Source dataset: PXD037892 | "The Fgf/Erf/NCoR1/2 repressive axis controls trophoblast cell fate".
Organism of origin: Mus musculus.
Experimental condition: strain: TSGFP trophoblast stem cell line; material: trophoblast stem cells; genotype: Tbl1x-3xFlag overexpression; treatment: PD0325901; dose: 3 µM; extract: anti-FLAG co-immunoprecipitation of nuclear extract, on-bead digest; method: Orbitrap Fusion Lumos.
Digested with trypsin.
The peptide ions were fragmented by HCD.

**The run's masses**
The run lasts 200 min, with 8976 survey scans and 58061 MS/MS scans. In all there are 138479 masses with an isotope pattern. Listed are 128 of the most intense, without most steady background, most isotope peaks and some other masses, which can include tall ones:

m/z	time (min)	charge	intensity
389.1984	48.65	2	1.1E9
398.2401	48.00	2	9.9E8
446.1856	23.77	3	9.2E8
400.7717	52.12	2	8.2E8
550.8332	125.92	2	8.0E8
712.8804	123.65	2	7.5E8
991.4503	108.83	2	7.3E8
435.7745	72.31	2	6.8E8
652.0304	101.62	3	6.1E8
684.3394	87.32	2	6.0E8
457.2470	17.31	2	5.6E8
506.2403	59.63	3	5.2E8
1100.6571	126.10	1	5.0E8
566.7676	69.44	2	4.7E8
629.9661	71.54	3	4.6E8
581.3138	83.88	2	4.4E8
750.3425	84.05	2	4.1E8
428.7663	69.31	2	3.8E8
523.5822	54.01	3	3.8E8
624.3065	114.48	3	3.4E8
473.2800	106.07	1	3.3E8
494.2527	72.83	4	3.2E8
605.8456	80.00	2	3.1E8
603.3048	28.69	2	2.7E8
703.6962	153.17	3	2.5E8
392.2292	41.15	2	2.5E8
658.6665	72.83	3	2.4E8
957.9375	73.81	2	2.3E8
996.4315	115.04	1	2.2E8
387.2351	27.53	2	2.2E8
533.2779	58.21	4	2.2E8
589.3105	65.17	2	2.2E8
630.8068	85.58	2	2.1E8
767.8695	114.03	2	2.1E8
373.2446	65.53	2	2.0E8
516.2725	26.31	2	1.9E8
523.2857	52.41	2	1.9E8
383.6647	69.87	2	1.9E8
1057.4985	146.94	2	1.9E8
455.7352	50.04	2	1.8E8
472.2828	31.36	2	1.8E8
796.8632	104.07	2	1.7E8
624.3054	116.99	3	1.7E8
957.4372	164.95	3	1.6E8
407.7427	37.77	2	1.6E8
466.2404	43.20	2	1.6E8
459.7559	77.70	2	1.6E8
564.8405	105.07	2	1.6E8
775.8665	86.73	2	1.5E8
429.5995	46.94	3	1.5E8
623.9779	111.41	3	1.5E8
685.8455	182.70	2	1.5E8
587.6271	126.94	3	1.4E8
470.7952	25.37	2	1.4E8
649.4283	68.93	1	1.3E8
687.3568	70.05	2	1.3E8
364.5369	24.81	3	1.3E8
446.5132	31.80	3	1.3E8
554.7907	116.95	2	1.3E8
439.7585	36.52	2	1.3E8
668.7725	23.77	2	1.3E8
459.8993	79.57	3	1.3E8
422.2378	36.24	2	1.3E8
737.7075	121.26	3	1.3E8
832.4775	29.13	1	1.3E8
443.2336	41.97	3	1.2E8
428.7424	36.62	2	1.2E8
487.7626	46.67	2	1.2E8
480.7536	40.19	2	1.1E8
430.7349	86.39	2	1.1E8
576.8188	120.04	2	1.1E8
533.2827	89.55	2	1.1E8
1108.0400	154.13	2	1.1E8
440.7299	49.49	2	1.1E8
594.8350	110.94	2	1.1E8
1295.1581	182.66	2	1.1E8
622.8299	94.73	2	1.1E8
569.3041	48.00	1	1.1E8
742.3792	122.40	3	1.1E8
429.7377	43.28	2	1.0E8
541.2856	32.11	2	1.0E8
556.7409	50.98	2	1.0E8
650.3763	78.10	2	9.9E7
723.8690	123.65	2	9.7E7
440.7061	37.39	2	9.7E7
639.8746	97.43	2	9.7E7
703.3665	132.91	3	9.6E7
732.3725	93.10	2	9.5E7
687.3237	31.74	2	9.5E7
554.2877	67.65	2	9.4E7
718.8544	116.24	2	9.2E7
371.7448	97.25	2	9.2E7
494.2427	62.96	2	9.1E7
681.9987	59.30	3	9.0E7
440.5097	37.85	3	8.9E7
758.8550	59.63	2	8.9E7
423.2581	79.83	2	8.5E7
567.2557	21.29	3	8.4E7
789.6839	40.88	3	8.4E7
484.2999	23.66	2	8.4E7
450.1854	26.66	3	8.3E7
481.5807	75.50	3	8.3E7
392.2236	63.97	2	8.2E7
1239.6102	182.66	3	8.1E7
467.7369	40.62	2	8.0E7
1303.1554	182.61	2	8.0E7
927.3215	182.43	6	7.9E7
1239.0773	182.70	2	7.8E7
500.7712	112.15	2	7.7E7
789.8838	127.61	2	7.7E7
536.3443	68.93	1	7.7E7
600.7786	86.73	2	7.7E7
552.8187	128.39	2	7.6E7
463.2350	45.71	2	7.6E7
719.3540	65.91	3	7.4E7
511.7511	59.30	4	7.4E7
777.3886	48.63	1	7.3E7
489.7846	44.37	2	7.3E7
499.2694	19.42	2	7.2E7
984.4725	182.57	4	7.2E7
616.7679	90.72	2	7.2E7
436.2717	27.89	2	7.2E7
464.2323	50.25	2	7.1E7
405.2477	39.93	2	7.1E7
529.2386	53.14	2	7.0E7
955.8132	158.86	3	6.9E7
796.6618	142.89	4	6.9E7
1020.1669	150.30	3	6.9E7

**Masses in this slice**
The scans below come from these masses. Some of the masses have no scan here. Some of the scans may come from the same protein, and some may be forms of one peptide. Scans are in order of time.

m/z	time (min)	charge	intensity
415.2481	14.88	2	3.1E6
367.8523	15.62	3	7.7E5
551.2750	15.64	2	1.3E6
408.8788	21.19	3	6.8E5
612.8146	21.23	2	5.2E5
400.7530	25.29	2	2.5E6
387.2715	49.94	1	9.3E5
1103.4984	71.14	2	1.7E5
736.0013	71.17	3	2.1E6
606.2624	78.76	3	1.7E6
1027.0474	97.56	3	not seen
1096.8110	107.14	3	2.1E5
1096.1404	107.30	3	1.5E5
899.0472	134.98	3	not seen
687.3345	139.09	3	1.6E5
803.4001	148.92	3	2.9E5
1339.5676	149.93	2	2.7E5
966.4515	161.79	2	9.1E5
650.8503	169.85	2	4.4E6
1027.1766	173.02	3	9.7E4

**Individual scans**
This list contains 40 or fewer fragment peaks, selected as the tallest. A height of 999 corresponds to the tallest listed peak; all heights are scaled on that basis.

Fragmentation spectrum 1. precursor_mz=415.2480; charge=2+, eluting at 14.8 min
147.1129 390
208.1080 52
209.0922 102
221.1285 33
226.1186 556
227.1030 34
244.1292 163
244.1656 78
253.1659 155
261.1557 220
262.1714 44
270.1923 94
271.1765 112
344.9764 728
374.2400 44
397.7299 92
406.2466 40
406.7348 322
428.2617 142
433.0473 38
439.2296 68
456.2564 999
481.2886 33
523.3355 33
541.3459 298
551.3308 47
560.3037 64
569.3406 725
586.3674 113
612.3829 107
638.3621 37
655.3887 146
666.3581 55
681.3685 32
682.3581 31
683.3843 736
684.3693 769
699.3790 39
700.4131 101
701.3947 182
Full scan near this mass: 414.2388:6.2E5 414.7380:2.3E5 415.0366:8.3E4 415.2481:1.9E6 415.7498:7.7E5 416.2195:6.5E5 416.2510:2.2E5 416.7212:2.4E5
Proposed sequence: LRGEINK 0.98
Peak labels:
147.1129 390 y1
208.1080 52 unknown
209.0922 102 unknown
221.1285 33 unknown
226.1186 556 unknown
227.1030 34 unknown
244.1292 163 y2-NH3
244.1656 78 unknown
253.1659 155 b2-NH3
261.1557 220 y2
262.1714 44 unknown
270.1923 94 b2
271.1765 112 unknown
344.9764 728 unknown
374.2400 44 y3
397.7299 92 unknown
406.2466 40 precursor-H2O 2+
406.7348 322 precursor-NH3 2+
428.2617 142 a4
433.0473 38 unknown
439.2296 68 b4-NH3
456.2564 999 b4
481.2886 33 unknown
523.3355 33 unknown
541.3459 298 a5
551.3308 47 b5-H2O
560.3037 64 y5
569.3406 725 b5
586.3674 113 unknown
612.3829 107 unknown
638.3621 37 unknown
655.3887 146 a6
666.3581 55 b6-NH3
681.3685 32 unknown
682.3581 31 unknown
683.3843 736 b6
684.3693 769 unknown
699.3790 39 y6-NH3
700.4131 101 unknown
701.3947 182 unknown

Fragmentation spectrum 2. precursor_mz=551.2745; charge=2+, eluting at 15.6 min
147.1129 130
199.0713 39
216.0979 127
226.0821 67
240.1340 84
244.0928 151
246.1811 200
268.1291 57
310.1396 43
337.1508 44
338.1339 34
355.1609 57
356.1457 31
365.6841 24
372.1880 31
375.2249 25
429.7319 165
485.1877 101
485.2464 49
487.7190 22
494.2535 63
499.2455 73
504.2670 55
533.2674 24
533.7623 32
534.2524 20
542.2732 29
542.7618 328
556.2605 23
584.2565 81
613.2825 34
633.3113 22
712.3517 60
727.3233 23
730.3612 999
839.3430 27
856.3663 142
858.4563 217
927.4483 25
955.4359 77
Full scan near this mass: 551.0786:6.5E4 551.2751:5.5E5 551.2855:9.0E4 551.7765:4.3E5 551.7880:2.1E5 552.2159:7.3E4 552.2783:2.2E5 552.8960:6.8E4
Proposed sequence: NEKPEEEVK 0.99
Peak labels:
147.1129 130 y1
199.0713 39 unknown
216.0979 127 a2
226.0821 67 b2-H2O
240.1340 84 unknown
244.0928 151 b2
246.1811 200 y2
268.1291 57 unknown
310.1396 43 unknown
337.1508 44 unknown
338.1339 34 int. PEE-H2O
355.1609 57 b3-NH3
356.1457 31 int. PEE
365.6841 24 y6 2+
372.1880 31 b3
375.2249 25 y3
429.7319 165 y7 2+
485.1877 101 int. PEEE
485.2464 49 y8-H2O 2+
487.7190 22 unknown
494.2535 63 y8 2+
499.2455 73 unknown
504.2670 55 y4
533.2674 24 unknown
533.7623 32 unknown
534.2524 20 unknown
542.2732 29 precursor-H2O 2+
542.7618 328 precursor-NH3 2+
556.2605 23 unknown
584.2565 81 int. PEEEV
613.2825 34 unknown
633.3113 22 y5
712.3517 60 y6-H2O
727.3233 23 b6
730.3612 999 y6
839.3430 27 b7-NH3
856.3663 142 b7
858.4563 217 y7
927.4483 25 unknown
955.4359 77 b8

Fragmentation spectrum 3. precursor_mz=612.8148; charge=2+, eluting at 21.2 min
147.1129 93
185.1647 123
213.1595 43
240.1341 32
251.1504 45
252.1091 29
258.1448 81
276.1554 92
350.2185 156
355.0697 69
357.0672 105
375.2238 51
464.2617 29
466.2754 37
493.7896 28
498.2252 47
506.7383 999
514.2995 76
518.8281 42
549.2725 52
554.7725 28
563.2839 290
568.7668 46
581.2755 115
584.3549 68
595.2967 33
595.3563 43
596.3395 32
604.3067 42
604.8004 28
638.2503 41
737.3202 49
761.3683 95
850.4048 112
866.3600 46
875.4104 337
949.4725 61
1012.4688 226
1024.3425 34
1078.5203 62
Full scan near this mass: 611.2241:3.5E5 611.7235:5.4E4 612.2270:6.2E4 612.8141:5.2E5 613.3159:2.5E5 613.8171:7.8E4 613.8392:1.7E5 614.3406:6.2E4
Proposed sequence: VLHNEQEVEK 0.99
Peak labels:
147.1129 93 y1
185.1647 123 a2
213.1595 43 b2
240.1341 32 unknown
251.1504 45 int. LH
252.1091 29 int. HN
258.1448 81 y2-H2O
276.1554 92 y2
350.2185 156 b3
355.0697 69 unknown
357.0672 105 unknown
375.2238 51 y3
464.2617 29 b4
466.2754 37 unknown
493.7896 28 unknown
498.2252 47 y8-NH3 2+
506.7383 999 y8 2+
514.2995 76 unknown
518.8281 42 unknown
549.2725 52 unknown
554.7725 28 y9-NH3 2+
563.2839 290 y9 2+
568.7668 46 unknown
581.2755 115 unknown
584.3549 68 unknown
595.2967 33 unknown
595.3563 43 unknown
596.3395 32 unknown
604.3067 42 precursor-NH3 2+
604.8004 28 unknown
638.2503 41 unknown
737.3202 49 unknown
761.3683 95 y6
850.4048 112 b7
866.3600 46 unknown
875.4104 337 y7
949.4725 61 b8
1012.4688 226 y8
1024.3425 34 unknown
1078.5203 62 b9

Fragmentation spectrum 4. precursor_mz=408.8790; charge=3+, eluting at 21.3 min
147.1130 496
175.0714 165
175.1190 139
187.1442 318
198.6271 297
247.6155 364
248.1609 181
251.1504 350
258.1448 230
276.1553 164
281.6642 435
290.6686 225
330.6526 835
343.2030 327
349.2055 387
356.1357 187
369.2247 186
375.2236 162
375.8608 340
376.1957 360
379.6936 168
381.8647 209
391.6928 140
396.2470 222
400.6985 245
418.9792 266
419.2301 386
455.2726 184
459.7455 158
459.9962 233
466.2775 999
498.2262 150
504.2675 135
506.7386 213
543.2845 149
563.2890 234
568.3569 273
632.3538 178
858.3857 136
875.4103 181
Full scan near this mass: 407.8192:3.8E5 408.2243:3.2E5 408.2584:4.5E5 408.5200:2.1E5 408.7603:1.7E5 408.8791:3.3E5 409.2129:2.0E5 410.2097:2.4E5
The same neutral mass as scan 3, at another charge and at about the same time. Recurring here: that scan's y1, y2, y3, y7 and y8 2+.
Proposed sequence: VLHNEQEVEK 0.99
Peak labels:
147.1130 496 y1
175.0714 165 unknown
175.1190 139 unknown
187.1442 318 unknown
198.6271 297 unknown
247.6155 364 unknown
248.1609 181 unknown
251.1504 350 unknown
258.1448 230 y2-H2O
276.1553 164 y2
281.6642 435 unknown
290.6686 225 unknown
330.6526 835 unknown
343.2030 327 unknown
349.2055 387 unknown
356.1357 187 unknown
369.2247 186 unknown
375.2236 162 y3
375.8608 340 unknown
376.1957 360 unknown
379.6936 168 unknown
381.8647 209 unknown
391.6928 140 unknown
396.2470 222 unknown
400.6985 245 unknown
418.9792 266 unknown
419.2301 386 unknown
455.2726 184 unknown
459.7455 158 unknown
459.9962 233 unknown
466.2775 999 unknown
498.2262 150 y8-NH3 2+
504.2675 135 y4
506.7386 213 y8 2+
543.2845 149 unknown
563.2890 234 unknown
568.3569 273 unknown
632.3538 178 unknown
858.3857 136 y7-NH3
875.4103 181 y7

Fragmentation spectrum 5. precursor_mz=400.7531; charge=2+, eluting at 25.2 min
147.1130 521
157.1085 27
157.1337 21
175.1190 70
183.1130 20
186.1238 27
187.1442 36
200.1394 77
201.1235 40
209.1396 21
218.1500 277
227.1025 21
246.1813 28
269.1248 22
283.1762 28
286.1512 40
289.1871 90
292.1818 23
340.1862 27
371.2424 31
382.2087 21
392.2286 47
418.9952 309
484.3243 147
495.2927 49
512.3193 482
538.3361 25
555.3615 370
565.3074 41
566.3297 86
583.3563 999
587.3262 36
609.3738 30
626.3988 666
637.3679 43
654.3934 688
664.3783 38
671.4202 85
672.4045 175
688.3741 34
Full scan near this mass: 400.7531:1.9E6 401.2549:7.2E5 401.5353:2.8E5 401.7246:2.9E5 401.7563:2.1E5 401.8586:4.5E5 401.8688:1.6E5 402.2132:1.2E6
Proposed sequence: RELLAAK 0.95
Peak labels:
147.1130 521 y1
157.1085 27 unknown
157.1337 21 unknown
175.1190 70 unknown
183.1130 20 unknown
186.1238 27 unknown
187.1442 36 unknown
200.1394 77 y2-H2O
201.1235 40 y2-NH3
209.1396 21 unknown
218.1500 277 y2
227.1025 21 unknown
246.1813 28 unknown
269.1248 22 b2-NH3
283.1762 28 b5-H2O 2+
286.1512 40 b2
289.1871 90 y3
292.1818 23 b5 2+
340.1862 27 unknown
371.2424 31 a3
382.2087 21 b3-NH3
392.2286 47 unknown
418.9952 309 unknown
484.3243 147 a4
495.2927 49 b4-NH3
512.3193 482 b4
538.3361 25 unknown
555.3615 370 a5
565.3074 41 unknown
566.3297 86 b5-NH3
583.3563 999 b5
587.3262 36 unknown
609.3738 30 unknown
626.3988 666 a6
637.3679 43 b6-NH3
654.3934 688 b6
664.3783 38 unknown
671.4202 85 unknown
672.4045 175 unknown
688.3741 34 unknown

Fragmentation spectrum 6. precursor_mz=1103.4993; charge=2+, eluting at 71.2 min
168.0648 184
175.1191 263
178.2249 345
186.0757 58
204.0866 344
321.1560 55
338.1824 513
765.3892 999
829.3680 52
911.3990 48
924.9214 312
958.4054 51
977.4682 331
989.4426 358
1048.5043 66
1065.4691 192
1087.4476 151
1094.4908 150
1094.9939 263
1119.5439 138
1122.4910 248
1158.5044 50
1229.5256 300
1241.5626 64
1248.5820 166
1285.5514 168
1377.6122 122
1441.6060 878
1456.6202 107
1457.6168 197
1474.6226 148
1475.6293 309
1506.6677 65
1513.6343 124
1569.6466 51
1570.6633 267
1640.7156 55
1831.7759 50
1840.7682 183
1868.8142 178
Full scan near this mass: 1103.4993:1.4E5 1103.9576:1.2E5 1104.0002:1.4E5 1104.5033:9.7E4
Proposed sequence: VEEGREEEEAAPDGAVAEYR 0.99
Peak labels:
168.0648 184 unknown
175.1191 263 y1
178.2249 345 unknown
186.0757 58 unknown
204.0866 344 unknown
321.1560 55 y2-NH3
338.1824 513 y2
765.3892 999 y7
829.3680 52 b7
911.3990 48 unknown
924.9214 312 y17 2+
958.4054 51 b8
977.4682 331 y9
989.4426 358 y18 2+
1048.5043 66 y10
1065.4691 192 unknown
1087.4476 151 b9
1094.4908 150 precursor-H2O 2+
1094.9939 263 precursor-NH3 2+
1119.5439 138 y11
1122.4910 248 unknown
1158.5044 50 unknown
1229.5256 300 b11
1241.5626 64 unknown
1248.5820 166 y12
1285.5514 168 unknown
1377.6122 122 unknown
1441.6060 878 b13
1456.6202 107 unknown
1457.6168 197 unknown
1474.6226 148 unknown
1475.6293 309 unknown
1506.6677 65 y14
1513.6343 124 unknown
1569.6466 51 unknown
1570.6633 267 unknown
1640.7156 55 unknown
1831.7759 50 unknown
1840.7682 183 unknown
1868.8142 178 b18
Likely interfering peptide: NM(+15.99)GGPYGGGNYGPGGSGGSGGYGGR/2 at m/z 1103.45, with y11 911.3990, y13 1065.4691, y14 1122.4910, y15 1285.5514, y17 1456.6202, y18 1513.6343, y19 1570.6633

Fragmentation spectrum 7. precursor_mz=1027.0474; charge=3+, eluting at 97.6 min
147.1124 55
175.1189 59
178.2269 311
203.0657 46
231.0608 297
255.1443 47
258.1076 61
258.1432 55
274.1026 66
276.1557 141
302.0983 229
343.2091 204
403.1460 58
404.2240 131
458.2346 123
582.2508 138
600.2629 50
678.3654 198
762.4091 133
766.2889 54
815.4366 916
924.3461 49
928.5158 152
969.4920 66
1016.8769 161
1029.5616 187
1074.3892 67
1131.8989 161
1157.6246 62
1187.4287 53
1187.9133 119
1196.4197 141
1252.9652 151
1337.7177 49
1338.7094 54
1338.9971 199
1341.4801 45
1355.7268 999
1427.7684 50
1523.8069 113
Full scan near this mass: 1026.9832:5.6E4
Proposed sequence: DDATGDLEDDGEDDSAERDEYMEDDEK 0.90
Peak labels:
147.1124 55 y1
175.1189 59 unknown
178.2269 311 unknown
203.0657 46 a2
231.0608 297 b2
255.1443 47 unknown
258.1076 61 unknown
258.1432 55 y2-H2O
274.1026 66 a3
276.1557 141 y2
302.0983 229 b3
343.2091 204 unknown
403.1460 58 b4
404.2240 131 unknown
458.2346 123 unknown
582.2508 138 unknown
600.2629 50 unknown
678.3654 198 unknown
762.4091 133 unknown
766.2889 54 y6
815.4366 916 unknown
924.3461 49 unknown
928.5158 152 unknown
969.4920 66 unknown
1016.8769 161 y17 2+
1029.5616 187 unknown
1074.3892 67 y18 2+
1131.8989 161 y19 2+
1157.6246 62 unknown
1187.4287 53 y20-H2O 2+
1187.9133 119 y20-NH3 2+
1196.4197 141 y20 2+
1252.9652 151 y21 2+
1337.7177 49 unknown
1338.7094 54 unknown
1338.9971 199 y23 2+
1341.4801 45 unknown
1355.7268 999 unknown
1427.7684 50 unknown
1523.8069 113 unknown

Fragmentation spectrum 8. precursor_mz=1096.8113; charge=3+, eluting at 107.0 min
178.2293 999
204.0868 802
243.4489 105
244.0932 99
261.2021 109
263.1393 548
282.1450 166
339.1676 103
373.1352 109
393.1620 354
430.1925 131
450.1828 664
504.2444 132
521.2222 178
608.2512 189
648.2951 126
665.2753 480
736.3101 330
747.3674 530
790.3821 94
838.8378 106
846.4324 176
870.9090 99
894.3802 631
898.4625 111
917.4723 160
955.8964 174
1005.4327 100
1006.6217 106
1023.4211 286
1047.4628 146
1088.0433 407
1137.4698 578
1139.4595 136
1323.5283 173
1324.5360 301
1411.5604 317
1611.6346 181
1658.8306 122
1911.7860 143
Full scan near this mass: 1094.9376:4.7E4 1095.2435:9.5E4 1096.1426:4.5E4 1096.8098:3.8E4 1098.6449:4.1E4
Proposed sequence: DKADFAVVAGDEASPTTGGSSGENEGTAGSAGPC(+45.99)K isolated at M+2 0.99
Peak labels:
178.2293 999 unknown
204.0868 802 unknown
243.4489 105 unknown
244.0932 99 int. EN
261.2021 109 unknown
263.1393 548 unknown
282.1450 166 unknown
339.1676 103 unknown
373.1352 109 int. ENE
393.1620 354 y3
430.1925 131 b4
450.1828 664 y4
504.2444 132 unknown
521.2222 178 y5
608.2512 189 y6
648.2951 126 b6
665.2753 480 y7
736.3101 330 y8
747.3674 530 b7
790.3821 94 unknown
838.8378 106 unknown
846.4324 176 b8
870.9090 99 unknown
894.3802 631 y10
898.4625 111 unknown
917.4723 160 b9
955.8964 174 y21 2+
1005.4327 100 unknown
1006.6217 106 unknown
1023.4211 286 y11
1047.4628 146 unknown
1088.0433 407 unknown
1137.4698 578 y12
1139.4595 136 unknown
1323.5283 173 y14
1324.5360 301 y14 13C
1411.5604 317 unknown
1611.6346 181 y18
1658.8306 122 unknown
1911.7860 143 unknown

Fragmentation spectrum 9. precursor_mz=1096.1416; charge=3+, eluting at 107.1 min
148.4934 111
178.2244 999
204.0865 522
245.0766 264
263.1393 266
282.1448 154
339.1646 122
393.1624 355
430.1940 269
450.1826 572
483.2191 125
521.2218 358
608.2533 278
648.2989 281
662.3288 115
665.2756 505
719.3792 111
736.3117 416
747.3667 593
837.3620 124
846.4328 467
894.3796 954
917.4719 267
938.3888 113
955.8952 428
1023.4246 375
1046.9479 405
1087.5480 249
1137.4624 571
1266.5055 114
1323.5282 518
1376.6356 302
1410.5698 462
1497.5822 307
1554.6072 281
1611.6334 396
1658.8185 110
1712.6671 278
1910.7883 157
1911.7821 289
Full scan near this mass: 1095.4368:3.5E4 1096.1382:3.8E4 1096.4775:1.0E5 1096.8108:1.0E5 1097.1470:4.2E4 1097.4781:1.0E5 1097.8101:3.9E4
Proposed sequence: DKADFAVVAGDEASPTTGGSSGENEGTAGSAGPC(+45.99)K 0.98
Peak labels:
148.4934 111 unknown
178.2244 999 unknown
204.0865 522 unknown
245.0766 264 int. DE
263.1393 266 unknown
282.1448 154 unknown
339.1646 122 unknown
393.1624 355 y3
430.1940 269 b4
450.1826 572 y4
483.2191 125 unknown
521.2218 358 y5
608.2533 278 y6
648.2989 281 b6
662.3288 115 unknown
665.2756 505 y7
719.3792 111 unknown
736.3117 416 y8
747.3667 593 b7
837.3620 124 y9
846.4328 467 b8
894.3796 954 y10
917.4719 267 b9
938.3888 113 unknown
955.8952 428 y21 2+
1023.4246 375 y11
1046.9479 405 unknown
1087.5480 249 unknown
1137.4624 571 y12
1266.5055 114 y13
1323.5282 518 y14
1376.6356 302 b14
1410.5698 462 y15
1497.5822 307 y16
1554.6072 281 y17
1611.6334 396 y18
1658.8185 110 unknown
1712.6671 278 y19
1910.7883 157 y21
1911.7821 289 y21 13C

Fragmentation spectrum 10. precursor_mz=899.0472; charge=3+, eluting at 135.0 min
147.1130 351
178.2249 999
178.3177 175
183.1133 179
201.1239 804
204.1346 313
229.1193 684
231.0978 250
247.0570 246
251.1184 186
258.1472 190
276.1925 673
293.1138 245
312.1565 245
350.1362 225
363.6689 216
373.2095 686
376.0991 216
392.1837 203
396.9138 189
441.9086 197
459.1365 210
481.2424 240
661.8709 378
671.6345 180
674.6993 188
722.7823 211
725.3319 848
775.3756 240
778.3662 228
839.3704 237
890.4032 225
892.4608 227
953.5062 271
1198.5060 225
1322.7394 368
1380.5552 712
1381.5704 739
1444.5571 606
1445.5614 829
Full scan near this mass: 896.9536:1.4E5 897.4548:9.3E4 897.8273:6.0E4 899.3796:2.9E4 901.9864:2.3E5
Proposed sequence: EVYEGEVTELTPC(+45.99)ETENPM(+15.99)GGYGK isolated at M+1 0.85; anything else 0.15
Peak labels:
147.1130 351 y1
178.2249 999 unknown
178.3177 175 unknown
183.1133 179 unknown
201.1239 804 a2
204.1346 313 y2
229.1193 684 b2
231.0978 250 unknown
247.0570 246 unknown
251.1184 186 unknown
258.1472 190 unknown
276.1925 673 unknown
293.1138 245 unknown
312.1565 245 unknown
350.1362 225 int. YEG
363.6689 216 unknown
373.2095 686 unknown
376.0991 216 int. PC(+45.99)E
392.1837 203 b3
396.9138 189 unknown
441.9086 197 unknown
459.1365 210 unknown
481.2424 240 y5
661.8709 378 unknown
671.6345 180 unknown
674.6993 188 unknown
722.7823 211 y13 2+
725.3319 848 y7
775.3756 240 y8-CH4SO
778.3662 228 unknown
839.3704 237 y8
890.4032 225 unknown
892.4608 227 unknown
953.5062 271 unknown
1198.5060 225 y11
1322.7394 368 unknown
1380.5552 712 y13-CH4SO
1381.5704 739 y13-CH4SO 13C
1444.5571 606 y13
1445.5614 829 y13 13C

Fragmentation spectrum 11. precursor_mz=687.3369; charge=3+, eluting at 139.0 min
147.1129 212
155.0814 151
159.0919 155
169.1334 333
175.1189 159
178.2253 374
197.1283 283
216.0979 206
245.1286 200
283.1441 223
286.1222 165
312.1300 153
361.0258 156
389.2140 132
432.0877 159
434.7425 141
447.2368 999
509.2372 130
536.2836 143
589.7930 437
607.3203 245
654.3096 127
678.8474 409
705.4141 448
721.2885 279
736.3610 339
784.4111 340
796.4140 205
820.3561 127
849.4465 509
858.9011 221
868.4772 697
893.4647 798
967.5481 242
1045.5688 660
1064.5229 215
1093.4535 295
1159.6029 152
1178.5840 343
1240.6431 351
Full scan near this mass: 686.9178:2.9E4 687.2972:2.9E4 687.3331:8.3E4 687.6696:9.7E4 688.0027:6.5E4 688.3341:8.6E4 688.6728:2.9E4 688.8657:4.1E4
Proposed sequence: VPFC(+45.99)PMVGSEVYSTEIKK 0.99
Peak labels:
147.1129 212 y1
155.0814 151 unknown
159.0919 155 unknown
169.1334 333 a2
175.1189 159 unknown
178.2253 374 unknown
197.1283 283 b2
216.0979 206 unknown
245.1286 200 unknown
283.1441 223 unknown
286.1222 165 unknown
312.1300 153 unknown
361.0258 156 unknown
389.2140 132 unknown
432.0877 159 unknown
434.7425 141 y7 2+
447.2368 999 unknown
509.2372 130 unknown
536.2836 143 unknown
589.7930 437 unknown
607.3203 245 unknown
654.3096 127 y17 3+
678.8474 409 unknown
705.4141 448 y6
721.2885 279 b6
736.3610 339 unknown
784.4111 340 y14 2+
796.4140 205 unknown
820.3561 127 b7
849.4465 509 unknown
858.9011 221 y15 2+
868.4772 697 y7
893.4647 798 unknown
967.5481 242 y8
1045.5688 660 unknown
1064.5229 215 unknown
1093.4535 295 b10
1159.6029 152 unknown
1178.5840 343 unknown
1240.6431 351 y11

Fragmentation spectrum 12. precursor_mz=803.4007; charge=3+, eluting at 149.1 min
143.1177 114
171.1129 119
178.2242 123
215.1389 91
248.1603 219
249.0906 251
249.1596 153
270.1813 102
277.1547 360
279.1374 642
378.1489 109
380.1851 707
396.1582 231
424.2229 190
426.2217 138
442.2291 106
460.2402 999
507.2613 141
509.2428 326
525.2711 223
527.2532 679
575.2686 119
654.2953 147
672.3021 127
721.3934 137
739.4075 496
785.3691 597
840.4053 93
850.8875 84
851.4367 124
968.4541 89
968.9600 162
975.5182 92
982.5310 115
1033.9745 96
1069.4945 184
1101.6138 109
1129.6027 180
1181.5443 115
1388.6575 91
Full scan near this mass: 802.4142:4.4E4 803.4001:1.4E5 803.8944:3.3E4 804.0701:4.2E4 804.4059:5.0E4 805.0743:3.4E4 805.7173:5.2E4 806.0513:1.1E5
Proposed sequence: GLVAMANAGPHDNGSQFFFTLGR isolated at M+1 0.75; anything else 0.25
Peak labels:
143.1177 114 a2
171.1129 119 b2
178.2242 123 unknown
215.1389 91 unknown
248.1603 219 unknown
249.0906 251 unknown
249.1596 153 unknown
270.1813 102 b3
277.1547 360 unknown
279.1374 642 unknown
378.1489 109 unknown
380.1851 707 unknown
396.1582 231 unknown
424.2229 190 unknown
426.2217 138 unknown
442.2291 106 unknown
460.2402 999 unknown
507.2613 141 unknown
509.2428 326 unknown
525.2711 223 unknown
527.2532 679 unknown
575.2686 119 unknown
654.2953 147 unknown
672.3021 127 unknown
721.3934 137 unknown
739.4075 496 unknown
785.3691 597 unknown
840.4053 93 y15 2+
850.8875 84 unknown
851.4367 124 unknown
968.4541 89 y18 2+
968.9600 162 y18 2+ 13C
975.5182 92 unknown
982.5310 115 unknown
1033.9745 96 y19 2+
1069.4945 184 y20 2+
1101.6138 109 unknown
1129.6027 180 unknown
1181.5443 115 unknown
1388.6575 91 y12

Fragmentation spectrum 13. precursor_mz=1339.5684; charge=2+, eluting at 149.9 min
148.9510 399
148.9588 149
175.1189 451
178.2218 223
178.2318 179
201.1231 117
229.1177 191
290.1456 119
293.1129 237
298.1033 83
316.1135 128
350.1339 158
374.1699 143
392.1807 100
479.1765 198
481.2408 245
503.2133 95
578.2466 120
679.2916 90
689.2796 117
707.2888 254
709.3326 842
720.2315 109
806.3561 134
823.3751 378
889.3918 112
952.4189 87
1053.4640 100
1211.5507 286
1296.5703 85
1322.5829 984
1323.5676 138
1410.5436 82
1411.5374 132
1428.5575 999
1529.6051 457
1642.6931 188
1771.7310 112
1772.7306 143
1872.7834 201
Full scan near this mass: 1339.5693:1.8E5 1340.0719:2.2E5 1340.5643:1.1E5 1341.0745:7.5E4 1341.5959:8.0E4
Proposed sequence: EVYEGEVTELTPC(+45.99)ETENPMGGYGK 0.99
Peak labels:
148.9510 399 unknown
148.9588 149 unknown
175.1189 451 unknown
178.2218 223 unknown
178.2318 179 unknown
201.1231 117 a2
229.1177 191 b2
290.1456 119 unknown
293.1129 237 int. YE
298.1033 83 int. EGE-H2O
316.1135 128 int. EGE
350.1339 158 int. YEG
374.1699 143 b3-H2O
392.1807 100 b3
479.1765 198 int. YEGE
481.2408 245 y5
503.2133 95 b4-H2O
578.2466 120 b5
679.2916 90 a6
689.2796 117 b6-H2O
707.2888 254 b6
709.3326 842 y7
720.2315 109 int. PC(+45.99)ETEN
806.3561 134 b7
823.3751 378 y8
889.3918 112 b8-H2O
952.4189 87 y9
1053.4640 100 y10
1211.5507 286 unknown
1296.5703 85 unknown
1322.5829 984 unknown
1323.5676 138 unknown
1410.5436 82 y13-H2O
1411.5374 132 y13-NH3
1428.5575 999 y13
1529.6051 457 y14
1642.6931 188 y15
1771.7310 112 y16
1772.7306 143 y16 13C
1872.7834 201 y17

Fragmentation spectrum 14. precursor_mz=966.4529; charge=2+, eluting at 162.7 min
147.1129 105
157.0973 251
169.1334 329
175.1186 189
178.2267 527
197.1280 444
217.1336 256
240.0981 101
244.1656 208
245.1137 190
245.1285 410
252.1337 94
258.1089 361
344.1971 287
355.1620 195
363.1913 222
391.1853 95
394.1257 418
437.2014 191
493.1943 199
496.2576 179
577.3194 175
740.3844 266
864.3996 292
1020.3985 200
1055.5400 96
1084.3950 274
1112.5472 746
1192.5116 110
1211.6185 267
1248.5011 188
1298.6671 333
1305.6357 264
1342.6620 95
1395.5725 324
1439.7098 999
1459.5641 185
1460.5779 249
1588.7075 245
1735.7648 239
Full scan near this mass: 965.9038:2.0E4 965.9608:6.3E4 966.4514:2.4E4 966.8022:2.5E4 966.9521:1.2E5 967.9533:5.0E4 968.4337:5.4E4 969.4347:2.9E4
Compared with scan 11, this peptide measures about 128.10 Da lighter. Shared peaks include that scan's b2 and y1. Shifted by that mass: scan 11's y6 to 577.3194 (y5 here), y7 to 740.3844 (y6 here), y11 to 1112.5472 (y10 here).
Proposed sequence: VPFC(+45.99)PMVGSEVYSTEIK 0.99
Peak labels:
147.1129 105 y1
157.0973 251 int. VG
169.1334 329 a2
175.1186 189 unknown
178.2267 527 unknown
197.1280 444 b2
217.1336 256 int. PF-CO
240.0981 101 unknown
244.1656 208 unknown
245.1137 190 unknown
245.1285 410 int. PF
252.1337 94 unknown
258.1089 361 unknown
344.1971 287 b3
355.1620 195 unknown
363.1913 222 unknown
391.1853 95 unknown
394.1257 418 int. PFC(+45.99)
437.2014 191 unknown
493.1943 199 b4
496.2576 179 unknown
577.3194 175 y5
740.3844 266 y6
864.3996 292 unknown
1020.3985 200 unknown
1055.5400 96 unknown
1084.3950 274 unknown
1112.5472 746 y10
1192.5116 110 b11
1211.6185 267 y11
1248.5011 188 unknown
1298.6671 333 unknown
1305.6357 264 unknown
1342.6620 95 y12
1395.5725 324 unknown
1439.7098 999 y13
1459.5641 185 unknown
1460.5779 249 unknown
1588.7075 245 y14
1735.7648 239 y15

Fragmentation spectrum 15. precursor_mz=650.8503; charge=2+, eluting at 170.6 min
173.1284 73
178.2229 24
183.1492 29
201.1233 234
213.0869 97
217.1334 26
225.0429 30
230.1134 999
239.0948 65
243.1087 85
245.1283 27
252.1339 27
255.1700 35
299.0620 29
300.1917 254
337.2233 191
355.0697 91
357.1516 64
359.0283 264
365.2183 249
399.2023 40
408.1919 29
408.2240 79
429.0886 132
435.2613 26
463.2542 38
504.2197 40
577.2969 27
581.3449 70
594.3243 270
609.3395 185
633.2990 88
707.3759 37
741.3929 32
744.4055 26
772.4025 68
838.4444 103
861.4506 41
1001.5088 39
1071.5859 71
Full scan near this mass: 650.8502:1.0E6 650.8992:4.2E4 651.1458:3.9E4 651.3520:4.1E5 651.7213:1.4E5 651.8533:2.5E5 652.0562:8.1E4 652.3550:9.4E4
Proposed sequence: unidentified

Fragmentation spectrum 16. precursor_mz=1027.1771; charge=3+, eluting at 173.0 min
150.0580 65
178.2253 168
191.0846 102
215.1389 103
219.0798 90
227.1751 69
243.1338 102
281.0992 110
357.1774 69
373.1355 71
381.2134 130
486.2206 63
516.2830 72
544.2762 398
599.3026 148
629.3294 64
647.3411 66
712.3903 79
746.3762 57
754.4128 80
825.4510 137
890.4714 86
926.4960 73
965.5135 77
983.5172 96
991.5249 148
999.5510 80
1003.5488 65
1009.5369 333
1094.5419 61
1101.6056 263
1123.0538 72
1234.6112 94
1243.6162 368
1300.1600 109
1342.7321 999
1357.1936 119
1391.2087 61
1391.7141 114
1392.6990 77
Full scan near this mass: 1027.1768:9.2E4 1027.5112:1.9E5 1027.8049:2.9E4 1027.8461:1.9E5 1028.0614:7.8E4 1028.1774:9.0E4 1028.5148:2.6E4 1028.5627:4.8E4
Proposed sequence: EIIQDVTLHDLDVANARPQGGQDILSMM 0.90
Peak labels:
150.0580 65 y1
178.2253 168 unknown
191.0846 102 unknown
215.1389 103 a2
219.0798 90 unknown
227.1751 69 unknown
243.1338 102 b2
281.0992 110 y2
357.1774 69 int. IQD
373.1355 71 unknown
381.2134 130 unknown
486.2206 63 unknown
516.2830 72 b9-H2O 2+
544.2762 398 unknown
599.3026 148 b5
629.3294 64 unknown
647.3411 66 unknown
712.3903 79 unknown
746.3762 57 unknown
754.4128 80 unknown
825.4510 137 unknown
890.4714 86 unknown
926.4960 73 unknown
965.5135 77 unknown
983.5172 96 unknown
991.5249 148 unknown
999.5510 80 unknown
1003.5488 65 unknown
1009.5369 333 unknown
1094.5419 61 unknown
1101.6056 263 unknown
1123.0538 72 unknown
1234.6112 94 b23-H2O 2+
1243.6162 368 b23 2+
1300.1600 109 b24 2+
1342.7321 999 unknown
1357.1936 119 unknown
1391.2087 61 b26-H2O 2+
1391.7141 114 b26-NH3 2+
1392.6990 77 b12

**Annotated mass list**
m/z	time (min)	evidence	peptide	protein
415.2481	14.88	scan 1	LRGEINK	Ruvbl1
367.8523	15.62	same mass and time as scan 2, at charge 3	NEKPEEEVK	Cwc27
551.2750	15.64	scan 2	NEKPEEEVK	Cwc27
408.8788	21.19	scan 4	VLHNEQEVEK	Lig3
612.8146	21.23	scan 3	VLHNEQEVEK	Lig3
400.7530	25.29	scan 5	RELLAAK	Cwc27 (or a close relative)
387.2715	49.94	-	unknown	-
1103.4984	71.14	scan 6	VEEGREEEEAAPDGAVAEYR	Cwc27
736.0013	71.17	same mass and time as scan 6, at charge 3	VEEGREEEEAAPDGAVAEYR	Cwc27
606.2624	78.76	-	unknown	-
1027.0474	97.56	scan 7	DDATGDLEDDGEDDSAERDEYMEDDEK	Cwc27
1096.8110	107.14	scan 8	DKADFAVVAGDEASPTTGGSSGENEGTAGSAGPC(+45.99)K isolated at M+2	Lig3
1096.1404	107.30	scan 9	DKADFAVVAGDEASPTTGGSSGENEGTAGSAGPC(+45.99)K	Lig3
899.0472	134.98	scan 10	EVYEGEVTELTPC(+45.99)ETENPM(+15.99)GGYGK isolated at M+1	Ruvbl1
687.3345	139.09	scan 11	VPFC(+45.99)PMVGSEVYSTEIKK	Ruvbl1
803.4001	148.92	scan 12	GLVAMANAGPHDNGSQFFFTLGR isolated at M+1 (uncertain)	Cwc27, if the peptide is right
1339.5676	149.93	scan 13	EVYEGEVTELTPC(+45.99)ETENPMGGYGK	Ruvbl1
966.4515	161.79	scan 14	VPFC(+45.99)PMVGSEVYSTEIK	Ruvbl1
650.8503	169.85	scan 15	unknown	-
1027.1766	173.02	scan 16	EIIQDVTLHDLDVANARPQGGQDILSMM	Ruvbl1

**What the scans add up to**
- Scans 1, 10, 11, 13, 14 and 16: 5 peptides of RuvB-like 1 (Ruvbl1, P60122). These scans cover residues 91-108, 129-152, 233-260 and 275-281 of its 456 residues.
- Scans 2, 5, 6 and 7: 4 peptides of Spliceosome-associated protein CWC27 homolog (Cwc27, Q3TKY6). These scans cover residues 184-192, 253-279, 324-330 and 339-358 of its 469 residues. 1 of the peptides could also come from a close relative. Scan 12 may belong here too.
- Scans 3, 4, 8 and 9: 2 peptides of DNA ligase 3 (Lig3, P97386). These scans cover residues 459-468 and 839-873 of its 1015 residues.